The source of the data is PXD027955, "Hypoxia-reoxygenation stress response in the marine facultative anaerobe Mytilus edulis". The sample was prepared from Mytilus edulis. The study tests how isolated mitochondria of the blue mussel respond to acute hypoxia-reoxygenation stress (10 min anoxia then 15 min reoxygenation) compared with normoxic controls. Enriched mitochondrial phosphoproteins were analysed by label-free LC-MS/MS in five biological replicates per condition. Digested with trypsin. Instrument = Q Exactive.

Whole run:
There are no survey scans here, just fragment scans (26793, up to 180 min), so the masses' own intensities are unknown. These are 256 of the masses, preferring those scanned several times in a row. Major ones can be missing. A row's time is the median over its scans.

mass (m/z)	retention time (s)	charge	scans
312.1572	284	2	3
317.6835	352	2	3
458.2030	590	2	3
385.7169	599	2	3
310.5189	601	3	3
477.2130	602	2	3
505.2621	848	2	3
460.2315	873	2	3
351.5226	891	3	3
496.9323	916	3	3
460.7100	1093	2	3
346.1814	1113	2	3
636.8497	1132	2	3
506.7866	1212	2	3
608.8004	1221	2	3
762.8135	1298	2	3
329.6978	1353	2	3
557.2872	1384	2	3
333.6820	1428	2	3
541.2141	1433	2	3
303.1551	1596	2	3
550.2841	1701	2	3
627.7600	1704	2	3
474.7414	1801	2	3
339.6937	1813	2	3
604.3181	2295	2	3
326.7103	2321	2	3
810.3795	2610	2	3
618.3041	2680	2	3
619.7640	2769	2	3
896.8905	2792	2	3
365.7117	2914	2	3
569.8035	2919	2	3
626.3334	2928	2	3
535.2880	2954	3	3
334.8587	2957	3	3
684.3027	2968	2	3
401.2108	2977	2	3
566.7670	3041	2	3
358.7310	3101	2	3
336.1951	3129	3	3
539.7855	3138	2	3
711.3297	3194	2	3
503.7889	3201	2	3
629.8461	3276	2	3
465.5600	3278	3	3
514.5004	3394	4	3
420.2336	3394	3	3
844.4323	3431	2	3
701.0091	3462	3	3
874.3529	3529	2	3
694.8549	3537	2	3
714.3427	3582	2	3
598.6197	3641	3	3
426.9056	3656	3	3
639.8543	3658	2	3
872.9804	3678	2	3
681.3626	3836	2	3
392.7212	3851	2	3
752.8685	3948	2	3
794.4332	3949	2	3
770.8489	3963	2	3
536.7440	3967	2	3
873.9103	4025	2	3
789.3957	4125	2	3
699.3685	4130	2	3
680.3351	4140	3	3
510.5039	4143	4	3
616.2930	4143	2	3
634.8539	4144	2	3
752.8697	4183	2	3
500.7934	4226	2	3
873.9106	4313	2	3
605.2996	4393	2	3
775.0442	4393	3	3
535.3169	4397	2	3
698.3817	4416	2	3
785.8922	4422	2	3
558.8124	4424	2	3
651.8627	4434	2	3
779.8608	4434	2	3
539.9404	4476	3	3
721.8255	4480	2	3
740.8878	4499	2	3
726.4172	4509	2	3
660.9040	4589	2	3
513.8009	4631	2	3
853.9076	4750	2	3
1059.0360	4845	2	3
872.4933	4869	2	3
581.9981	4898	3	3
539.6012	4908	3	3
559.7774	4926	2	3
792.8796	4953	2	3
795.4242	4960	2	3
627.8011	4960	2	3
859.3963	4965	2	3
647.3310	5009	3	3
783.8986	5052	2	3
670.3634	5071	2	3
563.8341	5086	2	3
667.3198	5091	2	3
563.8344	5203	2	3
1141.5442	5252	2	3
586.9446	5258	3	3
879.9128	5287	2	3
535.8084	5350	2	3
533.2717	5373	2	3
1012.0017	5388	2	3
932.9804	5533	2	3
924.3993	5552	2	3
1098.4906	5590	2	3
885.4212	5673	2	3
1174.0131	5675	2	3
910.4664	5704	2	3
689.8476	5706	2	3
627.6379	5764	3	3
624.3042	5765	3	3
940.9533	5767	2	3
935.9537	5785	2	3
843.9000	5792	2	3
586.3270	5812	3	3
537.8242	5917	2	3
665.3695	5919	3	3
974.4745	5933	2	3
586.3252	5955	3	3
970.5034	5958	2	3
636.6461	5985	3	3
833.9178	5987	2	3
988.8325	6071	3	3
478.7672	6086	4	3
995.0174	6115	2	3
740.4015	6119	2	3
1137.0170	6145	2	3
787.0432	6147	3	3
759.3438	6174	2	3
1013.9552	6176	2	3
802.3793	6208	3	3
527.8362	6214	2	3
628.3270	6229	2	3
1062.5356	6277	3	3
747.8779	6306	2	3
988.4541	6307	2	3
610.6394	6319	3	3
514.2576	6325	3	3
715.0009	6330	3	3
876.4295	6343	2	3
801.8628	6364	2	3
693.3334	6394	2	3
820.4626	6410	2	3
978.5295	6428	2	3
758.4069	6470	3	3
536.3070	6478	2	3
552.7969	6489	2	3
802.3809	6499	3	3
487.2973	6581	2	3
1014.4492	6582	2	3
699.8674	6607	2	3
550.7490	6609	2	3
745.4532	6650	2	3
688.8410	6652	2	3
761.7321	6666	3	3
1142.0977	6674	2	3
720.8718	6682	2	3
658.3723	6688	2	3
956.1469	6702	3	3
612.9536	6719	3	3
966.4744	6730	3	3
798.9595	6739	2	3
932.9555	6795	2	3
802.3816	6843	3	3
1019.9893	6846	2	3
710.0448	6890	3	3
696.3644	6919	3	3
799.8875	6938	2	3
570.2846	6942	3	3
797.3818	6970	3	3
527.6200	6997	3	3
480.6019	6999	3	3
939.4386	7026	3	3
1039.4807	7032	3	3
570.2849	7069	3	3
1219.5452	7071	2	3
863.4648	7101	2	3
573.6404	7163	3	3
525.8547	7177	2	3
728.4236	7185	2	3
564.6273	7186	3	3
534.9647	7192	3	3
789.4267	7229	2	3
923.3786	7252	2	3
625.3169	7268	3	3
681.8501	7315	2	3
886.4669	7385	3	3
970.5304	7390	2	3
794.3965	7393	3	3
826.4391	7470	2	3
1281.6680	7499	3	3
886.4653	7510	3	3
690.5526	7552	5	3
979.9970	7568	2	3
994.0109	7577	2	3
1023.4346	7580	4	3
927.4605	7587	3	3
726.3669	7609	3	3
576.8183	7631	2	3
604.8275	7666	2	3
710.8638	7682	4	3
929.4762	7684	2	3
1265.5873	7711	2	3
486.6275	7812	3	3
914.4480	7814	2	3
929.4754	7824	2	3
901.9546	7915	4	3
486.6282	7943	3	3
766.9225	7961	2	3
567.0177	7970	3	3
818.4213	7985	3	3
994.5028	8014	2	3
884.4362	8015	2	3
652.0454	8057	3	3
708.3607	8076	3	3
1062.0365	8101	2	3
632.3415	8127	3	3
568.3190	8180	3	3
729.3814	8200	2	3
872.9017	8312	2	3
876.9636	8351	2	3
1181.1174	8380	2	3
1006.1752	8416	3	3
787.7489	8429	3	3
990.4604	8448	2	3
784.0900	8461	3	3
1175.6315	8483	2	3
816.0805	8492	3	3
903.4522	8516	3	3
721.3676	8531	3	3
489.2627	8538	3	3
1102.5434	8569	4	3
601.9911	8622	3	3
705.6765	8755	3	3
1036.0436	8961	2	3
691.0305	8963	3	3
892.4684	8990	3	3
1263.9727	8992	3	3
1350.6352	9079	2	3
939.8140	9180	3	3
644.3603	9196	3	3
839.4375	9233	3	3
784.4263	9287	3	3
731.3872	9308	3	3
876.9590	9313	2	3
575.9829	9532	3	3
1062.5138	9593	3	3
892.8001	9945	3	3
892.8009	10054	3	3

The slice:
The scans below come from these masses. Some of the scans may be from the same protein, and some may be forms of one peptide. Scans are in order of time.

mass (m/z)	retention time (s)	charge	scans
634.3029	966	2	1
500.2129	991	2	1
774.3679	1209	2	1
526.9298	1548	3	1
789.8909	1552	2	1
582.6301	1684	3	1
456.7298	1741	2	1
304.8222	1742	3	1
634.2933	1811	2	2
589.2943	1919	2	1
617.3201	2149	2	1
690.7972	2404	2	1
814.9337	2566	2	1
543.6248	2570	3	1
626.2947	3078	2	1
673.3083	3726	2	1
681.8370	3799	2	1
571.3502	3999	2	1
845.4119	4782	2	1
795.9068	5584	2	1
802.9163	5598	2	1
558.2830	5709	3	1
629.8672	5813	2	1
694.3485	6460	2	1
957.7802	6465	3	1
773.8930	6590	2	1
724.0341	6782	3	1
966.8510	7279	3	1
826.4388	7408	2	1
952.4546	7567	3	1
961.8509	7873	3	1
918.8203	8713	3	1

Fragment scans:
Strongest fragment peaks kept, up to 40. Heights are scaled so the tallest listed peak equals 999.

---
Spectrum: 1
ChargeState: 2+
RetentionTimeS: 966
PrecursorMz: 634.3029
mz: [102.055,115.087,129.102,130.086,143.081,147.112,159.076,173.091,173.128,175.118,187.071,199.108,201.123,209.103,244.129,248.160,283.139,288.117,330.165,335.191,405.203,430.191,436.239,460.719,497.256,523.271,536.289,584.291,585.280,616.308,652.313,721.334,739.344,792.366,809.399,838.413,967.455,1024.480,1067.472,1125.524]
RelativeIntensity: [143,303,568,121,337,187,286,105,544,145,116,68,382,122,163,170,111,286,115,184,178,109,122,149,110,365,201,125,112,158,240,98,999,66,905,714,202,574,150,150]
Rank 1: AATGEVSESTSTK
Match confidence: 99%
Protein: Beta-taxilin,Alpha-taxilin,Gamma-taxilin (MEDL_14072, A0A8S3QV05)
Assigned peaks:
* 147.11 = y1
* 248.16 = y2
* 335.19 = y3
* 436.24 = y4
* 523.27 = y5
* 652.31 = y6
* 739.34 = y7
* 838.41 = y8
* 967.46 = y9
* 1024.48 = y10
* 1125.52 = y11
* 143.08 = b2
* 244.13 = b3
* 430.19 = b5
* 129.10 = y1-H2O
* 130.09 = y1-NH3
* 721.33 = y7-H2O
* 283.14 = b4-H2O
* 115.09 = a2
* 159.08 = int. TG
* 173.09 = int. AT
* 187.07 = int. GE
* 288.12 = int. TGE
* 102.06 = E immonium

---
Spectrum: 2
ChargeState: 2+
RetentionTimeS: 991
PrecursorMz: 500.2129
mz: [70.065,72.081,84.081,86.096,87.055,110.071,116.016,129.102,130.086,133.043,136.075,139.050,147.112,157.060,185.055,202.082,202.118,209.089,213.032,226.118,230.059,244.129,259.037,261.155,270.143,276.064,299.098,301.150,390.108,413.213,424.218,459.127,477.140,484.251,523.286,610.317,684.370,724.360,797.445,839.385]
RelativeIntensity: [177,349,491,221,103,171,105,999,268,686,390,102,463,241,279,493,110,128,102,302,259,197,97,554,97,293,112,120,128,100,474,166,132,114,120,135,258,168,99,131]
Rank 1: C[+57.0215]DNSVYNK
Match confidence: 99%
Protein: Neuronal membrane glycoprotein M6-b (MEDL_50604, A0A8S3TYU8)
Assigned peaks:
* 147.11 = y1
* 261.16 = y2
* 424.22 = y3
* 523.29 = y4
* 610.32 = y5
* 724.36 = y6
* 839.39 = y7
* 276.06 = b2
* 390.11 = b3
* 477.14 = b4
* 129.10 = y1-H2O
* 130.09 = y1-NH3
* 244.13 = y2-NH3
* 459.13 = b4-H2O
* 133.04 = a1
* 202.08 = int. NS
* 301.15 = int. NSV
* 72.08 = V immonium
* 84.08 = K-NH3 immonium
* 87.06 = N immonium
* 136.08 = Y immonium

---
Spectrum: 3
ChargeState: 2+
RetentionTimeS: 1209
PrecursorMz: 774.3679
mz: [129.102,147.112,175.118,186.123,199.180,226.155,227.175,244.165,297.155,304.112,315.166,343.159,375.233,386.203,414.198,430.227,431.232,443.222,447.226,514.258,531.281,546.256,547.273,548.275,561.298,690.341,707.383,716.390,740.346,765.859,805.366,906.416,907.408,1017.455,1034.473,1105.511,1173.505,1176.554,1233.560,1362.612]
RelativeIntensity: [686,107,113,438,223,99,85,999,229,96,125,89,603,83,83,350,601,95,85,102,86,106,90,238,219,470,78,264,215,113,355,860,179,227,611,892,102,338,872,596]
Rank 1: GKEGAAQTDEADVTR
Match confidence: 99%
Protein: Uncharacterized protein (MEDL_10855, A0A8S3QMZ4)
Assigned peaks:
* 175.12 = y1
* 375.23 = y3
* 561.30 = y5
* 690.34 = y6
* 805.37 = y7
* 906.42 = y8
* 1034.47 = y9
* 1105.51 = y10
* 1176.55 = y11
* 1233.56 = y12
* 1362.61 = y13
* 186.12 = b2
* 315.17 = b3
* 443.22 = b5
* 514.26 = b6
* 1173.51 = b12
* 1017.46 = y9-NH3
* 297.16 = b3-H2O
* 765.86 = parent-NH3++
* 386.20 = int. KEGA

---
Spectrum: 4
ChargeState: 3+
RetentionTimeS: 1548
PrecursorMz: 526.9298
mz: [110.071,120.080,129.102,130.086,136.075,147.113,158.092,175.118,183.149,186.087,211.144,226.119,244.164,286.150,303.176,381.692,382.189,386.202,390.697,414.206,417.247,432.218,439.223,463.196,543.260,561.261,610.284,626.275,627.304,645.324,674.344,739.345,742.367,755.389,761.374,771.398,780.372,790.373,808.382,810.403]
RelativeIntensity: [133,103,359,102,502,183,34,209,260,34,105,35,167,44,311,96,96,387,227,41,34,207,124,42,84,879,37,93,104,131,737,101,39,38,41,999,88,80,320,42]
Rank 1: KKDEGSYPLEEQR
Match confidence: 99%
Protein: Syndecan (MEDL_66476, A0A8S3VA31)
Assigned peaks:
* 175.12 = y1
* 303.18 = y2
* 432.22 = y3
* 561.26 = y4
* 674.34 = y5
* 771.40 = y6
* 386.20 = y6++
* 129.10 = b2++
* 645.32 = b6
* 808.38 = b7
* 158.09 = y1-NH3
* 286.15 = y2-NH3
* 414.21 = y3-H2O
* 627.30 = b6-H2O
* 790.37 = b7-H2O
* 183.15 = int. PL-CO
* 211.14 = int. PL
* 136.08 = Y immonium

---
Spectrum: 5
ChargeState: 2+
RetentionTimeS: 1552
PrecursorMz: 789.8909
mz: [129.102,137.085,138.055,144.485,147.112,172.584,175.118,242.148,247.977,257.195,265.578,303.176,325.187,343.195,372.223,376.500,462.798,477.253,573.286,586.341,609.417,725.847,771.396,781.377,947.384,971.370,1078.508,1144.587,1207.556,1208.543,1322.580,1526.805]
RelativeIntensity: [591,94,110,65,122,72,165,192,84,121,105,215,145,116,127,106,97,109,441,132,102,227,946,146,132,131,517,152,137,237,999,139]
Same neutral mass as scan 4, at another charge and at about the same time. Recurring here: that scan's y1, y2 and y6.
Rank 1: KKDEGSYPLEEQR
Match confidence: 99%
Protein: Syndecan (MEDL_66476, A0A8S3VA31)
Assigned peaks:
* 175.12 = y1
* 303.18 = y2
* 771.40 = y6
* 1078.51 = y9
* 1207.56 = y10
* 1322.58 = y11
* 725.85 = y12++
* 257.20 = b2
* 372.22 = b3
* 781.38 = parent-NH3++

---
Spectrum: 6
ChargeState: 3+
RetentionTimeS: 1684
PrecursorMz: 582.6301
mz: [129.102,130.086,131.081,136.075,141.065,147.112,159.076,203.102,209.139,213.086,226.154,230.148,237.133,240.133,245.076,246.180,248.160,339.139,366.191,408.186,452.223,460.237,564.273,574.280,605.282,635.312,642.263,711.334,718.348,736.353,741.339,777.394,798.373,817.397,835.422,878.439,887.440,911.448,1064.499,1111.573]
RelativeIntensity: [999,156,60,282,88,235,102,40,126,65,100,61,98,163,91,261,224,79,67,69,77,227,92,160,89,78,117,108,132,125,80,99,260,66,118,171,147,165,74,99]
Rank 1: KASGGYATVISHNPDTK
Match confidence: 99%
Protein: Large ribosomal subunit protein uL2 (MEDL_49467, A0A8S3TTY1)
Assigned peaks:
* 147.11 = y1
* 248.16 = y2
* 460.24 = y4
* 574.28 = y5
* 711.33 = y6
* 798.37 = y7
* 911.45 = y8
* 1111.57 = y10
* 564.27 = b6
* 635.31 = b7
* 736.35 = b8
* 835.42 = b9
* 129.10 = y1-H2O
* 130.09 = y1-NH3
* 230.15 = y2-H2O
* 718.35 = b8-H2O
* 741.34 = b15-NH3++
* 131.08 = int. AS-CO
* 141.07 = int. AS-H2O
* 159.08 = int. AS
* 213.09 = int. PD
* 339.14 = int. SHN
* 452.22 = int. ISHN
* 136.08 = Y immonium

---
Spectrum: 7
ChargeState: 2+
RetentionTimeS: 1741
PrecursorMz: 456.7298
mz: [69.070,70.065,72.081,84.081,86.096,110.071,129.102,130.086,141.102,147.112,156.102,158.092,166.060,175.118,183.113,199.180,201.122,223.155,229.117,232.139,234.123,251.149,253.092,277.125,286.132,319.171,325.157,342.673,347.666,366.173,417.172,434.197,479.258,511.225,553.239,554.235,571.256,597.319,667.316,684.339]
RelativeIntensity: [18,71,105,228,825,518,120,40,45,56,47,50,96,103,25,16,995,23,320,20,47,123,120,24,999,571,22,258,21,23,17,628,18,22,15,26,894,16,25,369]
Rank 1: DIIHDSGR
Match confidence: 99%
Protein: Large ribosomal subunit protein uL2 (MEDL_49467, A0A8S3TTY1)
Assigned peaks:
* 175.12 = y1
* 232.14 = y2
* 319.17 = y3
* 434.20 = y4
* 571.26 = y5
* 286.13 = y5++
* 684.34 = y6
* 342.67 = y6++
* 229.12 = b2
* 479.26 = b4
* 158.09 = y1-NH3
* 417.17 = y4-NH3
* 554.24 = y5-NH3
* 277.13 = y5-H2O++
* 667.32 = y6-NH3
* 201.12 = a2
* 223.16 = int. IH-CO
* 251.15 = int. IH
* 253.09 = int. HD
* 366.17 = int. IHD
* 86.10 = L/I immonium
* 110.07 = H immonium

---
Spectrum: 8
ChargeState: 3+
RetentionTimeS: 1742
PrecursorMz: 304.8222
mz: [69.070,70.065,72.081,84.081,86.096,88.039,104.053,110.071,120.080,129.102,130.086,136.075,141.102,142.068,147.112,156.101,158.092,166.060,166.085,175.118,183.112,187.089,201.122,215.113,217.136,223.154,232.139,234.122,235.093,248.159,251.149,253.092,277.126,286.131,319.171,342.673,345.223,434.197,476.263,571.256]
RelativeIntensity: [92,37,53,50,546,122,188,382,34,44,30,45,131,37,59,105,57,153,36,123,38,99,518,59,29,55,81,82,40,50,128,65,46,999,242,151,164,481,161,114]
The same neutral mass as scan 7, in a different charge state and at about the same time. Recurring here: that scan's y1, y2, y3, y4, y5, y5++ and y6++.
Rank 1: DIIHDSGR
Match confidence: 99%
Protein: Large ribosomal subunit protein uL2 (MEDL_49467, A0A8S3TTY1)
Assigned peaks:
* 175.12 = y1
* 232.14 = y2
* 319.17 = y3
* 434.20 = y4
* 571.26 = y5
* 286.13 = y5++
* 342.67 = y6++
* 158.09 = y1-NH3
* 215.11 = y2-NH3
* 277.13 = y5-H2O++
* 88.04 = a1
* 201.12 = a2
* 223.15 = int. IH-CO
* 251.15 = int. IH
* 253.09 = int. HD
* 86.10 = L/I immonium
* 110.07 = H immonium

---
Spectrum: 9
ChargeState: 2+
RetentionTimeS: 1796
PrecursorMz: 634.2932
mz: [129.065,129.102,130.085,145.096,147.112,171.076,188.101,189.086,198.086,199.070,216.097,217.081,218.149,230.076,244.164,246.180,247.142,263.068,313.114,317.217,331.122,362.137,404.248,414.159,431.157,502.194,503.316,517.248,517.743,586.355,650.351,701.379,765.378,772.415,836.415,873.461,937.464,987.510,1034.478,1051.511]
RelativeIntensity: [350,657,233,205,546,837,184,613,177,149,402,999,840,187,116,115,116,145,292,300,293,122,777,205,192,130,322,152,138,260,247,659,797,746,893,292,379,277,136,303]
Rank 1: TDNTADM[+15.9949]VSVAK
Match confidence: 99%
Protein: GPR139 (MEDL_64786, A0A8S3VDY2)
Assigned peaks:
* 147.11 = y1
* 218.15 = y2
* 317.22 = y3
* 404.25 = y4
* 503.32 = y5
* 650.35 = y6
* 765.38 = y7
* 836.42 = y8
* 937.46 = y9
* 1051.51 = y10
* 217.08 = b2
* 331.12 = b3
* 129.10 = y1-H2O
* 130.09 = y1-NH3
* 586.36 = y6-CH4SO
* 701.38 = y7-CH4SO
* 772.42 = y8-CH4SO
* 873.46 = y9-CH4SO
* 987.51 = y10-CH4SO
* 1034.48 = y10-NH3
* 517.25 = y10-H2O++
* 517.74 = y10-NH3++
* 199.07 = b2-H2O
* 313.11 = b3-H2O
* 414.16 = b4-H2O
* 189.09 = a2
* 188.10 = int. NT-CO
* 198.09 = int. NT-H2O
* 216.10 = int. NT
* 230.08 = int. DN
* 263.07 = int. DM[+15.9949]
* 362.14 = int. DM[+15.9949]V

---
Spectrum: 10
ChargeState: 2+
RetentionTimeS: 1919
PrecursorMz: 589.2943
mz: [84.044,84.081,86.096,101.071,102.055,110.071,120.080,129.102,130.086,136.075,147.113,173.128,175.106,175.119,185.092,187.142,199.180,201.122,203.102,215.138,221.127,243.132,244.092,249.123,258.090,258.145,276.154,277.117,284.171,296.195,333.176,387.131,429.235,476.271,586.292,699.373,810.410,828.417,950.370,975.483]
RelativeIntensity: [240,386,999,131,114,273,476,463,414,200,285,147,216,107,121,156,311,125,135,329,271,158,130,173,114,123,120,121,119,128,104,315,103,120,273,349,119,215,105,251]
Rank 1: TTFELSQSHK
Match confidence: 99%
Protein: PRKCA-binding protein (MEDL_6599, A0A8S3Q4N6)
Assigned peaks:
* 147.11 = y1
* 284.17 = y2
* 586.29 = y5
* 699.37 = y6
* 828.42 = y7
* 975.48 = y8
* 203.10 = b2
* 129.10 = y1-H2O
* 130.09 = y1-NH3
* 810.41 = y7-H2O
* 185.09 = b2-H2O
* 175.11 = a2
* 173.13 = int. LS-CO
* 201.12 = int. LS
* 215.14 = int. EL-CO
* 221.13 = int. TF-CO
* 243.13 = int. EL
* 249.12 = int. TF
* 277.12 = int. FE
* 84.04 = E-H2O immonium
* 84.08 = K-NH3 immonium
* 86.10 = L/I immonium
* 101.07 = Q immonium
* 102.06 = E immonium
* 110.07 = H immonium
* 120.08 = F immonium

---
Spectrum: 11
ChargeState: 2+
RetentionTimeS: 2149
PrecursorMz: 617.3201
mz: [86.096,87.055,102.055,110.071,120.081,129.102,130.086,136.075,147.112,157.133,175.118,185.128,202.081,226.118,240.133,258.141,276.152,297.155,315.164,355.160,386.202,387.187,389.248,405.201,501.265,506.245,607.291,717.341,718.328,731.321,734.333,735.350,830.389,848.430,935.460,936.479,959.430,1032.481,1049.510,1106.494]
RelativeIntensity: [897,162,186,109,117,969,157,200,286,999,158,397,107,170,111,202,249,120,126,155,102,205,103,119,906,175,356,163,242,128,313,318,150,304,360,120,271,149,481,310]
Rank 1: ALNSLQTTEEK
Match confidence: 99%
Protein: Beta-taxilin,Alpha-taxilin,Gamma-taxilin (MEDL_14072, A0A8S3QV05)
Assigned peaks:
* 147.11 = y1
* 276.15 = y2
* 405.20 = y3
* 506.25 = y4
* 607.29 = y5
* 735.35 = y6
* 848.43 = y7
* 935.46 = y8
* 1049.51 = y9
* 185.13 = b2
* 386.20 = b4
* 129.10 = y1-H2O
* 130.09 = y1-NH3
* 258.14 = y2-H2O
* 387.19 = y3-H2O
* 717.34 = y6-H2O
* 718.33 = y6-NH3
* 1032.48 = y9-NH3
* 157.13 = a2
* 202.08 = int. NS
* 297.16 = int. LNS-H2O
* 315.16 = int. LNS
* 86.10 = L/I immonium
* 87.06 = N immonium
* 102.06 = E immonium
Probably mixed in: KFEVDDPQEK/2 at m/z 617.80, with y4 501.27, y6 731.32, b6 734.33, y7 830.39, y8 959.43, y9 1106.49

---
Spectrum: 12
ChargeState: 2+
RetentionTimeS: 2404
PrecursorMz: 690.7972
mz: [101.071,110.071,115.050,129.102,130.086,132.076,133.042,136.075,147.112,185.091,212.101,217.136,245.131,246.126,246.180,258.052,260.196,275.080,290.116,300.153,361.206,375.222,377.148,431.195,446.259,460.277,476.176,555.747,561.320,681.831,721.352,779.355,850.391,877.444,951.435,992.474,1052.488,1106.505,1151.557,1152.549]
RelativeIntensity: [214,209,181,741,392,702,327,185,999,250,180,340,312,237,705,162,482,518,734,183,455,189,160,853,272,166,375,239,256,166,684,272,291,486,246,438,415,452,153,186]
Rank 1: NC[+57.0215]NDGVC[+57.0215]TVDVK
Match confidence: 99%
Protein: NFKB1 (MEDL_41332, A0A8S3T4T5)
Assigned peaks:
* 147.11 = y1
* 246.18 = y2
* 361.21 = y3
* 460.28 = y4
* 561.32 = y5
* 721.35 = y6
* 877.44 = y8
* 992.47 = y9
* 1106.51 = y10
* 275.08 = b2
* 129.10 = y1-H2O
* 130.09 = y1-NH3
* 258.05 = b2-NH3
* 476.18 = int. C[+57.0215]TVD
* 133.04 = C(cam) immonium

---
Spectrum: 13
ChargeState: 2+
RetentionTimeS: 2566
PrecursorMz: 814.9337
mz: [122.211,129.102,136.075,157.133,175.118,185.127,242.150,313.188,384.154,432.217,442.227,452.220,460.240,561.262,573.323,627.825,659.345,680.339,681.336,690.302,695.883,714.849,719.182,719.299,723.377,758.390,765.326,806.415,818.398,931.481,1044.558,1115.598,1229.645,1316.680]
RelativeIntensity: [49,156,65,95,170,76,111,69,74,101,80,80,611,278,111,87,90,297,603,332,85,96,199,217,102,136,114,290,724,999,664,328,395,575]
Rank 1: LAQSNAILKEEQER
Match confidence: 99%
Protein: Beta-taxilin,Alpha-taxilin,Gamma-taxilin (MEDL_14072, A0A8S3QV05)
Assigned peaks:
* 175.12 = y1
* 432.22 = y3
* 561.26 = y4
* 690.30 = y5
* 818.40 = y6
* 931.48 = y7
* 1044.56 = y8
* 1115.60 = y9
* 1229.65 = y10
* 1316.68 = y11
* 758.39 = y13++
* 185.13 = b2
* 313.19 = b3
* 157.13 = a2
* 806.42 = parent-NH3++

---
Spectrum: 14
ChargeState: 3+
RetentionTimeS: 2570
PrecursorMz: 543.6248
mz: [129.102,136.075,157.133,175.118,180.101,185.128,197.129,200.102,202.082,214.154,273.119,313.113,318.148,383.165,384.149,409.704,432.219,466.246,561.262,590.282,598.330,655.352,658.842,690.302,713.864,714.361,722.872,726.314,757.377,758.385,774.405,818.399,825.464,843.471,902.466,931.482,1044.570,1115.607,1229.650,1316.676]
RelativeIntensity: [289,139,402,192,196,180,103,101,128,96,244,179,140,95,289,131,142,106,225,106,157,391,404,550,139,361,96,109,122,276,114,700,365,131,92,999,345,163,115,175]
Same neutral mass as scan 13, in a different charge state and at about the same time. Shared peaks include that scan's y5, y6, y7, y8, y9, y10, y11 and y13++.
Rank 1: LAQSNAILKEEQER
Match confidence: 99%
Protein: Beta-taxilin,Alpha-taxilin,Gamma-taxilin (MEDL_14072, A0A8S3QV05)
Assigned peaks:
* 175.12 = y1
* 432.22 = y3
* 561.26 = y4
* 690.30 = y5
* 818.40 = y6
* 409.70 = y6++
* 931.48 = y7
* 466.25 = y7++
* 1044.57 = y8
* 1115.61 = y9
* 1229.65 = y10
* 1316.68 = y11
* 658.84 = y11++
* 722.87 = y12++
* 758.39 = y13++
* 185.13 = b2
* 713.86 = y12-H2O++
* 714.36 = y12-NH3++
* 157.13 = a2
* 200.10 = int. AQ
* 202.08 = int. SN
* 273.12 = int. SNA

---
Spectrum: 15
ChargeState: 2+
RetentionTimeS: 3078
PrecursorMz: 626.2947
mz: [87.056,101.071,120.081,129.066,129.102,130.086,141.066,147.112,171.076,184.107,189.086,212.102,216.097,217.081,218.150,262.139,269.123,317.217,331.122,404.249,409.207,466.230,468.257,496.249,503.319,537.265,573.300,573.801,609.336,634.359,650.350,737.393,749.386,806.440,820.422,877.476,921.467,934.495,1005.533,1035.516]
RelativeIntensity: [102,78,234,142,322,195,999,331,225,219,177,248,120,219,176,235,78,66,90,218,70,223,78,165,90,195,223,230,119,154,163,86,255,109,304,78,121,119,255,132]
Relative to scan 9, this peptide measures about 16.00 Da lighter. Recurring here: scan 9's b2, b3, y1, y2, y3, y4 and y5. Moved by the same mass: that scan's y6 to 634.36, y7 to 749.39, y8 to 820.42, y9 to 921.47, y10 to 1035.52.
Rank 1: TDNTADMVSVAK
Match confidence: 99%
Protein: GPR139 (MEDL_64786, A0A8S3VDY2)
Assigned peaks:
* 147.11 = y1
* 218.15 = y2
* 317.22 = y3
* 404.25 = y4
* 503.32 = y5
* 634.36 = y6
* 749.39 = y7
* 820.42 = y8
* 921.47 = y9
* 1035.52 = y10
* 217.08 = b2
* 331.12 = b3
* 129.10 = y1-H2O
* 130.09 = y1-NH3
* 189.09 = a2
* 87.06 = N immonium

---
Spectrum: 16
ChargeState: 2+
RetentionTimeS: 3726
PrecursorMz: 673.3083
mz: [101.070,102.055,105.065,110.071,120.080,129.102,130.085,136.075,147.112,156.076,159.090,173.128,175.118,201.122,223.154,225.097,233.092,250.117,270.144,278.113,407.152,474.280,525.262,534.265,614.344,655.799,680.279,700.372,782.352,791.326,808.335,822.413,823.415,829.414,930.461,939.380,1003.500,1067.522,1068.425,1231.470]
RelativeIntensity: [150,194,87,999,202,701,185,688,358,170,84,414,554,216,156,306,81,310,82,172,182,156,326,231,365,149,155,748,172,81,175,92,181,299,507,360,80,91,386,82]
Rank 1: YDHTEPEIWR
Match confidence: 90%
Protein: FAM126 (MEDL_53414, A0A8S3U5U8)
Assigned peaks:
* 175.12 = y1
* 474.28 = y3
* 700.37 = y5
* 829.41 = y6
* 930.46 = y7
* 1067.52 = y8
* 534.27 = y8++
* 525.26 = y8-H2O++
* 102.06 = E immonium
* 110.07 = H immonium
* 136.08 = Y immonium
* 159.09 = W immonium

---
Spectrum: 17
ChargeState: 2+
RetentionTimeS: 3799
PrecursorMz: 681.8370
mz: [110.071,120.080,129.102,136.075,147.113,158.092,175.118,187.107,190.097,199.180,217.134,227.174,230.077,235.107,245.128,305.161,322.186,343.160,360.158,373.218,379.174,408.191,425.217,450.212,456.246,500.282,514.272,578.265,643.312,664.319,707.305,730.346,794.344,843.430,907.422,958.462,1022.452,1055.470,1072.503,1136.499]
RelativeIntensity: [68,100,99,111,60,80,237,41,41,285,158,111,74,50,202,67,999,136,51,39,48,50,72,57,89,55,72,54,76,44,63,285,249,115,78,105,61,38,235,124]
Rank 1: LLNDLSEQAGM[+15.9949]R
Match confidence: 99%
Protein: Mitochondria-eating protein (MEDL_46602, A0A8S3TW84)
Assigned peaks:
* 175.12 = y1
* 379.17 = y3
* 450.21 = y4
* 578.27 = y5
* 707.31 = y6
* 794.34 = y7
* 907.42 = y8
* 1022.45 = y9
* 1136.50 = y10
* 227.17 = b2
* 456.25 = b4
* 158.09 = y1-NH3
* 514.27 = y5-CH4SO
* 643.31 = y6-CH4SO
* 730.35 = y7-CH4SO
* 843.43 = y8-CH4SO
* 1072.50 = y10-CH4SO
* 199.18 = a2
* 343.16 = int. LND

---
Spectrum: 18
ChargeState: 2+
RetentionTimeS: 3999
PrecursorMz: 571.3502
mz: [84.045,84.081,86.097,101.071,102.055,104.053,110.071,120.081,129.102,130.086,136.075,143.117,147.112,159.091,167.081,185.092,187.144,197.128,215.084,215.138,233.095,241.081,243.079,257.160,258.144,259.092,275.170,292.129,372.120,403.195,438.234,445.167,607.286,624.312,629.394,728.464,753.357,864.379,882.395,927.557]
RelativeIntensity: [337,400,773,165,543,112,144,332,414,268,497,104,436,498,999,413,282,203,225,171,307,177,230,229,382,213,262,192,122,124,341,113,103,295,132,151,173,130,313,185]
Rank 1: LTAQVQQLIK
Match confidence: 90%
Protein: Uncharacterized protein (MEDL_10855, A0A8S3QMZ4)
Assigned peaks:
* 147.11 = y1
* 629.39 = y5
* 728.46 = y6
* 927.56 = y8
* 215.14 = b2
* 129.10 = y1-H2O
* 130.09 = y1-NH3
* 197.13 = b2-H2O
* 187.14 = a2
* 84.05 = Q-NH3 immonium
* 84.08 = K-NH3 immonium
* 86.10 = L/I immonium
* 101.07 = Q immonium
Probably mixed in: EMEEWYQK/2 at m/z 571.74, with y2 275.17, y3 438.23, y4 624.31, y5 753.36, y6 882.40

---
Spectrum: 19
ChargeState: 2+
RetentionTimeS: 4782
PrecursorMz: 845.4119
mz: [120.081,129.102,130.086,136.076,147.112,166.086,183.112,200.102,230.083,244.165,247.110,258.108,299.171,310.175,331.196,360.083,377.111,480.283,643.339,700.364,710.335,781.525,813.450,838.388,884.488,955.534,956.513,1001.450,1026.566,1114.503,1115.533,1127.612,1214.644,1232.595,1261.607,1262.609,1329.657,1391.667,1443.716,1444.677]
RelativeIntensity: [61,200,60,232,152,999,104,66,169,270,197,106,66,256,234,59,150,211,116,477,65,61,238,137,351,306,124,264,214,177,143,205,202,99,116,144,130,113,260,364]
Rank 1: VM[+15.9949]NDSTAAALGYGIYK
Match confidence: 99%
Protein: HSPA4 (MEDL_61078, A0A8S3UTD7)
Assigned peaks:
* 147.11 = y1
* 310.18 = y2
* 480.28 = y4
* 643.34 = y5
* 700.36 = y6
* 813.45 = y7
* 884.49 = y8
* 955.53 = y9
* 1026.57 = y10
* 1127.61 = y11
* 1214.64 = y12
* 1329.66 = y13
* 1443.72 = y14
* 247.11 = b2
* 129.10 = y1-H2O
* 130.09 = y1-NH3
* 183.11 = b2-CH4SO
* 377.11 = int. M[+15.9949]ND
* 136.08 = Y immonium

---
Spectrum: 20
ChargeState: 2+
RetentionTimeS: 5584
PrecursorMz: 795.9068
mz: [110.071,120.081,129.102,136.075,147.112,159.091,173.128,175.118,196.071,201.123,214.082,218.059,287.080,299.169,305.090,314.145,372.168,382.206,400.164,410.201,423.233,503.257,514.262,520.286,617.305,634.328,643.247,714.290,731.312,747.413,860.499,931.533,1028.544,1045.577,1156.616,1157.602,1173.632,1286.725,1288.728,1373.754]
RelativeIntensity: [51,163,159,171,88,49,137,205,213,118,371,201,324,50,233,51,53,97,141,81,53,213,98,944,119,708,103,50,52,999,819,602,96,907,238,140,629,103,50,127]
Rank 1: GC[+57.0215]SLQNAILNPTFR
Match confidence: 99%
Protein: HSPA4 (MEDL_61078, A0A8S3UTD7)
Assigned peaks:
* 175.12 = y1
* 423.23 = y3
* 520.29 = y4
* 634.33 = y5
* 747.41 = y6
* 860.50 = y7
* 931.53 = y8
* 1045.58 = y9
* 1173.63 = y10
* 1286.73 = y11
* 1373.75 = y12
* 218.06 = b2
* 305.09 = b3
* 731.31 = b7
* 503.26 = y4-NH3
* 617.31 = y5-NH3
* 1028.54 = y9-NH3
* 1156.62 = y10-NH3
* 287.08 = b3-H2O
* 400.16 = b4-H2O
* 643.25 = b6-NH3
* 714.29 = b7-NH3
* 173.13 = int. SL-CO
* 201.12 = int. SL
* 299.17 = int. NAI
* 314.15 = int. QNA
* 120.08 = F immonium

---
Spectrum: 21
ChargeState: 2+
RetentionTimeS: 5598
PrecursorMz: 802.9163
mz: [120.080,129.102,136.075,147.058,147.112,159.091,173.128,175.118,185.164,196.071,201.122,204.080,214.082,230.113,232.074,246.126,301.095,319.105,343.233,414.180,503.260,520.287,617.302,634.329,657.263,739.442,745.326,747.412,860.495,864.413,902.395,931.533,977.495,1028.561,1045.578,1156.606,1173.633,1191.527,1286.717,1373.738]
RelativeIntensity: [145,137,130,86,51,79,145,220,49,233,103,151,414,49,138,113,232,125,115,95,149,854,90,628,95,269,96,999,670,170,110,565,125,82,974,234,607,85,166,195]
Relative to scan 20, this peptide measures about 14.02 Da heavier. Shared peaks include scan 20's y5, y6, y7, y8, y9, y10, y11 and y12. Shifted by that mass: scan 20's b2 to 232.07, b3 to 319.11, b7 to 745.33.
Rank 1: GC[+71.0371]SLQNAILNPTFR
Match confidence: 75%
Protein: HSPA4 (MEDL_61078, A0A8S3UTD7), if the peptide is right
Assigned peaks:
* 175.12 = y1
* 520.29 = y4
* 634.33 = y5
* 747.41 = y6
* 860.50 = y7
* 931.53 = y8
* 1045.58 = y9
* 1173.63 = y10
* 1286.72 = y11
* 1373.74 = y12
* 232.07 = b2
* 319.11 = b3
* 745.33 = b7
* 503.26 = y4-NH3
* 617.30 = y5-NH3
* 1156.61 = y10-NH3
* 301.10 = b3-H2O
* 414.18 = b4-H2O
* 657.26 = b6-NH3
* 204.08 = a2
* 173.13 = int. SL-CO
* 201.12 = int. SL
* 120.08 = F immonium

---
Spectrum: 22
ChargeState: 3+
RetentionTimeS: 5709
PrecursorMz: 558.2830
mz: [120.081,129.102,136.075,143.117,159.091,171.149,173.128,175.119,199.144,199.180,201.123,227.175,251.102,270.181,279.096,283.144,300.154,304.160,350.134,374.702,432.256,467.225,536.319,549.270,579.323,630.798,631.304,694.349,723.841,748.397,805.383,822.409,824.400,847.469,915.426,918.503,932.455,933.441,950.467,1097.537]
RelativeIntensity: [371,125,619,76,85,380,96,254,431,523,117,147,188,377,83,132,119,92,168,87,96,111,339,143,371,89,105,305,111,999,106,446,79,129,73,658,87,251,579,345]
Rank 1: ILADYFQQDFKER
Match confidence: 99%
Protein: HSPA4 (MEDL_61078, A0A8S3UTD7)
Assigned peaks:
* 175.12 = y1
* 304.16 = y2
* 432.26 = y3
* 579.32 = y4
* 694.35 = y5
* 822.41 = y6
* 950.47 = y7
* 1097.54 = y8
* 549.27 = y8++
* 630.80 = y9++
* 723.84 = y11++
* 227.18 = b2
* 805.38 = y6-NH3
* 932.46 = y7-H2O
* 933.44 = y7-NH3
* 467.23 = y7-NH3++
* 199.18 = a2
* 251.10 = int. DY-CO
* 279.10 = int. DY
* 300.15 = int. LAD
* 350.13 = int. ADY
* 120.08 = F immonium
* 136.08 = Y immonium
* 631.30 = y9++ iso1
Probably mixed in: VVAVPDLTFR/2 at m/z 558.82, with b2 199.14, b3 270.18, y4 536.32, y6 748.40, y7 847.47, y8 918.50

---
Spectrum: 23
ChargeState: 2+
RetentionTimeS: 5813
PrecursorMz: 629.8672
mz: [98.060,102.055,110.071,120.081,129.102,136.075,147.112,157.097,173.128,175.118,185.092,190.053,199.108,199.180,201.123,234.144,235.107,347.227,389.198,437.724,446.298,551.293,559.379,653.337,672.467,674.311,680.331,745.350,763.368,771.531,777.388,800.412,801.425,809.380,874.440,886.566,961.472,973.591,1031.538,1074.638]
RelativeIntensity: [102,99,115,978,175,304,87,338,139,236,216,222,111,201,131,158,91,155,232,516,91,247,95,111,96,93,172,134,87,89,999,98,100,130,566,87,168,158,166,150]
Rank 1: SPTSDVILVLSK
Match confidence: 99%
Protein: Homeobox domain-containing protein (MEDL_15929, A0A8S3QWY8)
Assigned peaks:
* 147.11 = y1
* 234.14 = y2
* 347.23 = y3
* 446.30 = y4
* 559.38 = y5
* 672.47 = y6
* 771.53 = y7
* 886.57 = y8
* 973.59 = y9
* 1074.64 = y10
* 185.09 = b2
* 129.10 = y1-H2O
* 157.10 = a2

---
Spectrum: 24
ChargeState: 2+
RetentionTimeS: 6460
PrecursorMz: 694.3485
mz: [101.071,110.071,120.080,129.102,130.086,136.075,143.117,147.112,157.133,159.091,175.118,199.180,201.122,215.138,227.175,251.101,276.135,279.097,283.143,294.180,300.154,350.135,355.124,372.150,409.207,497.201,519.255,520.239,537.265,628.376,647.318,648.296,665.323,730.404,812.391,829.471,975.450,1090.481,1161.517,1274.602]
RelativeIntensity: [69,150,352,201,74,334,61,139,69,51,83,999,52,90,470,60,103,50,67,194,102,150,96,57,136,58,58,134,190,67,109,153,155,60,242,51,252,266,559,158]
Compared with scan 22, this peptide measures about 285.14 Da lighter. Recurring here: scan 22's b2. Shifted by that mass: scan 22's y3 to 147.11 (y1 here), y4 to 294.18 (y2 here), y5 to 409.21 (y3 here), y6 to 537.27 (y4 here), y7 to 665.32 (y5 here).
Rank 1: ILADYFQQDFK
Match confidence: 99%
Protein: HSPA4 (MEDL_61078, A0A8S3UTD7)
Assigned peaks:
* 147.11 = y1
* 294.18 = y2
* 409.21 = y3
* 537.27 = y4
* 665.32 = y5
* 812.39 = y6
* 975.45 = y7
* 1090.48 = y8
* 1161.52 = y9
* 1274.60 = y10
* 227.18 = b2
* 129.10 = y1-H2O
* 130.09 = y1-NH3
* 519.26 = y4-H2O
* 520.24 = y4-NH3
* 647.32 = y5-H2O
* 648.30 = y5-NH3
* 199.18 = a2
* 251.10 = int. DY-CO
* 276.14 = int. FQ
* 279.10 = int. DY
* 300.15 = int. LAD
* 350.14 = int. ADY
* 372.15 = int. QQD
* 497.20 = int. ADYF
* 101.07 = Q immonium
* 120.08 = F immonium
* 136.08 = Y immonium

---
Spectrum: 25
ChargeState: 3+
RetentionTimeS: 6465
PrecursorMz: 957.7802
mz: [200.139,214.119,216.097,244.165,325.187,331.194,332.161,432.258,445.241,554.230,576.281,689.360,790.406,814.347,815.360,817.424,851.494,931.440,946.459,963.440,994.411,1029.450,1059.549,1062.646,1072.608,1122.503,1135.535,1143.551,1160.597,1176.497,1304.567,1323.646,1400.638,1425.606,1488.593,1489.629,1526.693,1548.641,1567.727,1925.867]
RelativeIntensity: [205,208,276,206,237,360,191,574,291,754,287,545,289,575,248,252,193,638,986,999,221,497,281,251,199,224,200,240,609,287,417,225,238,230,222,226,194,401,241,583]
Rank 1: LMSANTQSIPINIEC[+57.0215]FM[+15.9949]DDKDVTGR
Match confidence: 60%
Protein: HSPA4 (MEDL_61078, A0A8S3UTD7), if the peptide is right
Assigned peaks:
* 432.26 = y4
* 790.41 = y7
* 1488.59 = y12
* 1925.87 = y16
* 963.44 = y16++
* 332.16 = b3
* 946.46 = b9
* 1135.54 = y10-CH4SO
* 931.44 = y16-CH4SO++
* 815.36 = b8-H2O
* 325.19 = int. PIN

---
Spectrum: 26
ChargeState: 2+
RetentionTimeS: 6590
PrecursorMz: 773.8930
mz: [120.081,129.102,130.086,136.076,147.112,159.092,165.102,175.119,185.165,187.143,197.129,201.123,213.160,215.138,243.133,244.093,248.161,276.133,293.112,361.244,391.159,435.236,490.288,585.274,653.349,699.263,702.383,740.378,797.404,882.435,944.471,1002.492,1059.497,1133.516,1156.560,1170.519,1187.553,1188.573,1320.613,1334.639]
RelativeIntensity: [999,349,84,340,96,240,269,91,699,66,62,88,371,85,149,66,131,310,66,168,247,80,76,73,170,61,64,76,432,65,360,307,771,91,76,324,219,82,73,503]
Rank 1: IVFQDFGSYELTK
Match confidence: 99%
Protein: Uncharacterized protein (MEDL_10855, A0A8S3QMZ4)
Assigned peaks:
* 147.11 = y1
* 248.16 = y2
* 361.24 = y3
* 490.29 = y4
* 653.35 = y5
* 740.38 = y6
* 797.40 = y7
* 944.47 = y8
* 1059.50 = y9
* 1187.55 = y10
* 1334.64 = y11
* 213.16 = b2
* 129.10 = y1-H2O
* 130.09 = y1-NH3
* 1170.52 = y10-NH3
* 585.27 = y10-H2O++
* 185.17 = a2
* 187.14 = int. LT-CO
* 197.13 = int. LT-H2O
* 215.14 = int. LT
* 243.13 = int. EL
* 244.09 = int. QD
* 276.13 = int. FQ
* 293.11 = int. YE
* 391.16 = int. FQD
* 120.08 = F immonium
* 136.08 = Y immonium

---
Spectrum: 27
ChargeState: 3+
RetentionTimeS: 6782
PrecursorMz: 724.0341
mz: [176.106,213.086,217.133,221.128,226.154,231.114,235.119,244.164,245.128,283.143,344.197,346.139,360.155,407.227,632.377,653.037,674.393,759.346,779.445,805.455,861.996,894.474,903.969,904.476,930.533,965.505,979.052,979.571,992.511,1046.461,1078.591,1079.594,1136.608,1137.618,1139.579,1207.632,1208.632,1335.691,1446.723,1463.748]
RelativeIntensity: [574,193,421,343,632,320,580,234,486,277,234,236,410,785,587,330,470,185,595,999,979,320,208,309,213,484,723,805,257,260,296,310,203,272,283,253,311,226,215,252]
Rank 1: FTDPFVQQELADFPKPYK
Match confidence: 99%
Protein: a variant or close relative of HSPA4 (MEDL_61078, A0A8S3UTD7)
Assigned peaks:
* 407.23 = y3
* 632.38 = y5
* 779.45 = y6
* 894.47 = y7
* 965.51 = y8
* 1078.59 = y9
* 1207.63 = y10
* 1335.69 = y11
* 1463.75 = y12
* 903.97 = y15++
* 1446.72 = y12-NH3
* 231.11 = b2-H2O
* 346.14 = b3-H2O
* 221.13 = a2
* 344.20 = int. PFV
* 360.16 = int. DPF
* 904.48 = y15++ iso1
* 1079.59 = y9 iso1
* 1208.63 = y10 iso1

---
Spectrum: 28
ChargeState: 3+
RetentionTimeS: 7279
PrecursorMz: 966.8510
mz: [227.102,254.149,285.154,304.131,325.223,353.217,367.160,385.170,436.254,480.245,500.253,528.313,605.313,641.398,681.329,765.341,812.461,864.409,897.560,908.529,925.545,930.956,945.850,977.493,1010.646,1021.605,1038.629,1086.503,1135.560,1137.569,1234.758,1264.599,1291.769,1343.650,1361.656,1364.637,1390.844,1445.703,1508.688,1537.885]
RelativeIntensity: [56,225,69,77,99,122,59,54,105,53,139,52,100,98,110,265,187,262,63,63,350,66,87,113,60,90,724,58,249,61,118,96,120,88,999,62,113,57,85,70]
Rank 1: KASLQIGNILPVGVM[+15.9949]PEGTIVC[+57.0215]SLEEK
Match confidence: 99%
Protein: Large ribosomal subunit protein uL2 (MEDL_49467, A0A8S3TTY1)
Assigned peaks:
* 605.31 = y5
* 765.34 = y6
* 864.41 = y7
* 977.49 = y8
* 1135.56 = y10
* 1264.60 = y11
* 1361.66 = y12
* 681.33 = y12++
* 1508.69 = y13
* 930.96 = y17++
* 528.31 = b5
* 641.40 = b6
* 812.46 = b8
* 925.55 = b9
* 1038.63 = b10
* 1234.76 = b12
* 1291.77 = b13
* 1390.84 = b14
* 1537.89 = b15
* 480.25 = y8-H2O++
* 1343.65 = y12-H2O
* 908.53 = b9-NH3
* 1021.61 = b10-NH3
* 227.10 = int. PE
* 254.15 = int. PVG
* 285.15 = int. IGN
* 304.13 = int. GVM[+15.9949]
* 353.22 = int. PVGV
* 385.17 = int. PEGT
* 500.25 = int. PVGVM[+15.9949]

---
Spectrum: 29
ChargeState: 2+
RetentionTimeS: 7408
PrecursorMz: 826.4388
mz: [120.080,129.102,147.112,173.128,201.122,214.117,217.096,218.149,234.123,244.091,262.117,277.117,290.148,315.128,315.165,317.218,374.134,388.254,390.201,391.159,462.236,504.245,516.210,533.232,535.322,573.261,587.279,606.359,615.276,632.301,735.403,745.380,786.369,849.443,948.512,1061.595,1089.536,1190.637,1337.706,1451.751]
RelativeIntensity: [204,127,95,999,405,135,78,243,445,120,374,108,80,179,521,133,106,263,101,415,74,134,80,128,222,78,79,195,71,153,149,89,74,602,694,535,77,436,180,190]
Rank 1: TVNFELVNEAFAVAK
Match confidence: 99%
Protein: GPR139 (MEDL_64786, A0A8S3VDY2)
Assigned peaks:
* 147.11 = y1
* 218.15 = y2
* 317.22 = y3
* 388.25 = y4
* 535.32 = y5
* 606.36 = y6
* 735.40 = y7
* 849.44 = y8
* 948.51 = y9
* 1061.60 = y10
* 1190.64 = y11
* 1337.71 = y12
* 1451.75 = y13
* 201.12 = b2
* 315.17 = b3
* 462.24 = b4
* 129.10 = y1-H2O
* 573.26 = b5-H2O
* 173.13 = a2
* 214.12 = int. VN
* 234.12 = int. NF-CO
* 244.09 = int. NE
* 262.12 = int. NF
* 277.12 = int. FE
* 290.15 = int. AFA
* 315.13 = int. NEA
* 390.20 = int. FEL
* 391.16 = int. NFE
* 504.25 = int. NFEL
* 120.08 = F immonium

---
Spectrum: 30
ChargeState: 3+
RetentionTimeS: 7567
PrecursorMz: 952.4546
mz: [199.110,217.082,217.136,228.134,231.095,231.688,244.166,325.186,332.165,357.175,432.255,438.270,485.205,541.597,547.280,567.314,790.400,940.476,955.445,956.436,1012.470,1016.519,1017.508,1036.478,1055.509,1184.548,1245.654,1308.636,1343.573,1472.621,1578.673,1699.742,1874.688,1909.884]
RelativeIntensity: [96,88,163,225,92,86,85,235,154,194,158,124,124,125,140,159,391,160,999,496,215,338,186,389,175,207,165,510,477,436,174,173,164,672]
Rank 1: LMSANTQSIPINIEC[+57.0215]FMDDKDVTGR
Match confidence: 90%
Protein: HSPA4 (MEDL_61078, A0A8S3UTD7)
Assigned peaks:
* 432.26 = y4
* 547.28 = y5
* 790.40 = y7
* 1036.48 = y9
* 1343.57 = y11
* 1472.62 = y12
* 1699.74 = y14
* 1909.88 = y16
* 955.45 = y16++
* 1055.51 = y18++
* 332.17 = b3
* 217.14 = a2
* 228.13 = int. IN
* 325.19 = int. PIN
* 357.18 = int. NIE
* 438.27 = int. IPIN
* 567.31 = int. PINIE

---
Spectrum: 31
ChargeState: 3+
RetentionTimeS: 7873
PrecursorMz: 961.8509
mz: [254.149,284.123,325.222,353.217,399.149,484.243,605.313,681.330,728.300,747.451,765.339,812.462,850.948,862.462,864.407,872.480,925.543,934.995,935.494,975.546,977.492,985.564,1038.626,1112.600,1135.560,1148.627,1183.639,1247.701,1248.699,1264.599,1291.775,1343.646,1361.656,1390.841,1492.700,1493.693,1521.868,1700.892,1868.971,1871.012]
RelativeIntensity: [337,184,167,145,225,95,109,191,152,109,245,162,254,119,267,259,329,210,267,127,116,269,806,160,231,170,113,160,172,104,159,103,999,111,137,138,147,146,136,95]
Rank 1: KASLQIGNILPVGVMPEGTIVC[+57.0215]SLEEK as its M+1 isotope
Match confidence: 90%
Protein: Large ribosomal subunit protein uL2 (MEDL_49467, A0A8S3TTY1)
Assigned peaks:
* 605.31 = y5
* 765.34 = y6
* 864.41 = y7
* 977.49 = y8
* 1135.56 = y10
* 1264.60 = y11
* 1361.66 = y12
* 681.33 = y12++
* 1492.70 = y13
* 812.46 = b8
* 925.54 = b9
* 1038.63 = b10
* 1291.78 = b13
* 1390.84 = b14
* 1521.87 = b15
* 1343.65 = y12-H2O
* 254.15 = int. PVG
* 284.12 = int. PEG
* 353.22 = int. PVGV
* 1493.69 = y13 iso1

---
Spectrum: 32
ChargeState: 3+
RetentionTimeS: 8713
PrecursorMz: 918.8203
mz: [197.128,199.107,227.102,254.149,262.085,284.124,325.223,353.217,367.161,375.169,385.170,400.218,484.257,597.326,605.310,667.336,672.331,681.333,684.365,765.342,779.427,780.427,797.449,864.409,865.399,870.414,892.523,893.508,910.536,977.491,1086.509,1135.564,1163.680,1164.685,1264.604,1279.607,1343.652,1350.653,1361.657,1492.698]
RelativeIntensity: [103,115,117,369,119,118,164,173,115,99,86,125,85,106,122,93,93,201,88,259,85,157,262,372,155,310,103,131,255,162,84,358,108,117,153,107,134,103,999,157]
Against scan 28, this peptide measures about 144.09 Da lighter. Recurring here: scan 28's y5, y6, y7, y8, y10, y11, y12 and y12++.
Rank 1: ASLQIGNILPVGVMPEGTIVC[+57.0215]SLEEK
Match confidence: 99%
Protein: Large ribosomal subunit protein uL2 (MEDL_49467, A0A8S3TTY1)
Assigned peaks:
* 605.31 = y5
* 765.34 = y6
* 864.41 = y7
* 977.49 = y8
* 1135.56 = y10
* 1264.60 = y11
* 1361.66 = y12
* 681.33 = y12++
* 1492.70 = y13
* 400.22 = b4
* 684.37 = b7
* 797.45 = b8
* 910.54 = b9
* 1163.68 = b12
* 1343.65 = y12-H2O
* 672.33 = y12-H2O++
* 254.15 = b3-H2O
* 667.34 = b7-NH3
* 780.43 = b8-NH3
* 892.52 = b9-H2O
* 893.51 = b9-NH3
* 197.13 = int. PV
* 199.11 = int. PE-CO
* 227.10 = int. PE
* 284.12 = int. PEG
* 353.22 = int. PVGV
* 385.17 = int. PEGT
* 484.26 = int. PVGVM
* 597.33 = int. PEGTIV
* 1164.69 = b12 iso1

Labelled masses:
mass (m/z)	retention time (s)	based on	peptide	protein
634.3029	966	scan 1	AATGEVSESTSTK	Beta-taxilin,Alpha-taxilin,Gamma-taxilin (A0A8S3QV05)
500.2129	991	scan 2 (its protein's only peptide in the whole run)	C[+57.0215]DNSVYNK	Neuronal membrane glycoprotein M6-b (A0A8S3TYU8) (rests on one peptide)
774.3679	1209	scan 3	GKEGAAQTDEADVTR	Uncharacterized protein (A0A8S3QMZ4)
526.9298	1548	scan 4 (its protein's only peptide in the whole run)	KKDEGSYPLEEQR	Syndecan (A0A8S3VA31) (rests on one peptide)
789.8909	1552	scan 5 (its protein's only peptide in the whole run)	KKDEGSYPLEEQR	Syndecan (A0A8S3VA31) (rests on one peptide)
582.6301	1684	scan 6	KASGGYATVISHNPDTK	Large ribosomal subunit protein uL2 (A0A8S3TTY1)
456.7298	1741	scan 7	DIIHDSGR	Large ribosomal subunit protein uL2 (A0A8S3TTY1)
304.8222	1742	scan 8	DIIHDSGR	Large ribosomal subunit protein uL2 (A0A8S3TTY1)
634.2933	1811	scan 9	TDNTADM[+15.9949]VSVAK	GPR139 (A0A8S3VDY2)
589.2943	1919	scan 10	TTFELSQSHK	PRKCA-binding protein (A0A8S3Q4N6)
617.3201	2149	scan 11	ALNSLQTTEEK	Beta-taxilin,Alpha-taxilin,Gamma-taxilin (A0A8S3QV05)
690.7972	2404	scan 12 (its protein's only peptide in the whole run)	NC[+57.0215]NDGVC[+57.0215]TVDVK	NFKB1 (A0A8S3T4T5) (rests on one peptide)
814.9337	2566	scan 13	LAQSNAILKEEQER	Beta-taxilin,Alpha-taxilin,Gamma-taxilin (A0A8S3QV05)
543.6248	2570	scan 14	LAQSNAILKEEQER	Beta-taxilin,Alpha-taxilin,Gamma-taxilin (A0A8S3QV05)
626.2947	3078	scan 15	TDNTADMVSVAK	GPR139 (A0A8S3VDY2)
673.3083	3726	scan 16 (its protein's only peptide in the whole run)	YDHTEPEIWR	FAM126 (A0A8S3U5U8) (rests on one peptide)
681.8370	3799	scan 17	LLNDLSEQAGM[+15.9949]R	Mitochondria-eating protein (A0A8S3TW84)
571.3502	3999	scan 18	LTAQVQQLIK	Uncharacterized protein (A0A8S3QMZ4)
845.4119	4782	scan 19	VM[+15.9949]NDSTAAALGYGIYK	HSPA4 (A0A8S3UTD7)
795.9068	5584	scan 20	GC[+57.0215]SLQNAILNPTFR	HSPA4 (A0A8S3UTD7)
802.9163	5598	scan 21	GC[+71.0371]SLQNAILNPTFR (uncertain)	HSPA4 (A0A8S3UTD7), if the peptide is right
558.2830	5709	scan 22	ILADYFQQDFKER	HSPA4 (A0A8S3UTD7)
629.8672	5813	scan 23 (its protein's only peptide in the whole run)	SPTSDVILVLSK	Homeobox domain-containing protein (A0A8S3QWY8) (rests on one peptide)
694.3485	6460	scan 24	ILADYFQQDFK	HSPA4 (A0A8S3UTD7)
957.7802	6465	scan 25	LMSANTQSIPINIEC[+57.0215]FM[+15.9949]DDKDVTGR (uncertain)	HSPA4 (A0A8S3UTD7), if the peptide is right
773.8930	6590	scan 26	IVFQDFGSYELTK	Uncharacterized protein (A0A8S3QMZ4)
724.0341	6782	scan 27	FTDPFVQQELADFPKPYK	a variant or close relative of HSPA4 (A0A8S3UTD7)
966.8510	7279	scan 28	KASLQIGNILPVGVM[+15.9949]PEGTIVC[+57.0215]SLEEK	Large ribosomal subunit protein uL2 (A0A8S3TTY1)
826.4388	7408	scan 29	TVNFELVNEAFAVAK	GPR139 (A0A8S3VDY2)
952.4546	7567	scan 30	LMSANTQSIPINIEC[+57.0215]FMDDKDVTGR	HSPA4 (A0A8S3UTD7)
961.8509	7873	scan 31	KASLQIGNILPVGVMPEGTIVC[+57.0215]SLEEK as its M+1 isotope	Large ribosomal subunit protein uL2 (A0A8S3TTY1)
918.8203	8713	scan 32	ASLQIGNILPVGVMPEGTIVC[+57.0215]SLEEK	Large ribosomal subunit protein uL2 (A0A8S3TTY1)

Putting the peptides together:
- Scans 1, 11, 13 and 14: 3 peptides of Beta-taxilin,Alpha-taxilin,Gamma-taxilin (MEDL_14072, A0A8S3QV05). These scans cover residues 280-290, 443-456 and 597-609 of its 699 residues.
- Scans 3, 18 and 26: 3 peptides of Uncharacterized protein (MEDL_10855, A0A8S3QMZ4). These scans cover residues 71-80, 173-187 and 326-338 of its 388 residues.
- Scans 6, 7, 8, 28, 31 and 32: 4 peptides of Large ribosomal subunit protein uL2 (MEDL_49467, A0A8S3TTY1). These scans cover residues 72-79, 118-144 and 153-169 of its 285 residues.
- Scans 9, 15 and 29: 2 peptides of GPR139 (MEDL_64786, A0A8S3VDY2). These scans cover residues 21-32 and 290-304 of its 361 residues.
- Scans 19, 20, 22, 24, 27 and 30: 6 peptides of HSPA4 (MEDL_61078, A0A8S3UTD7) or of its close relatives. Scans 21 and 25 may belong here too.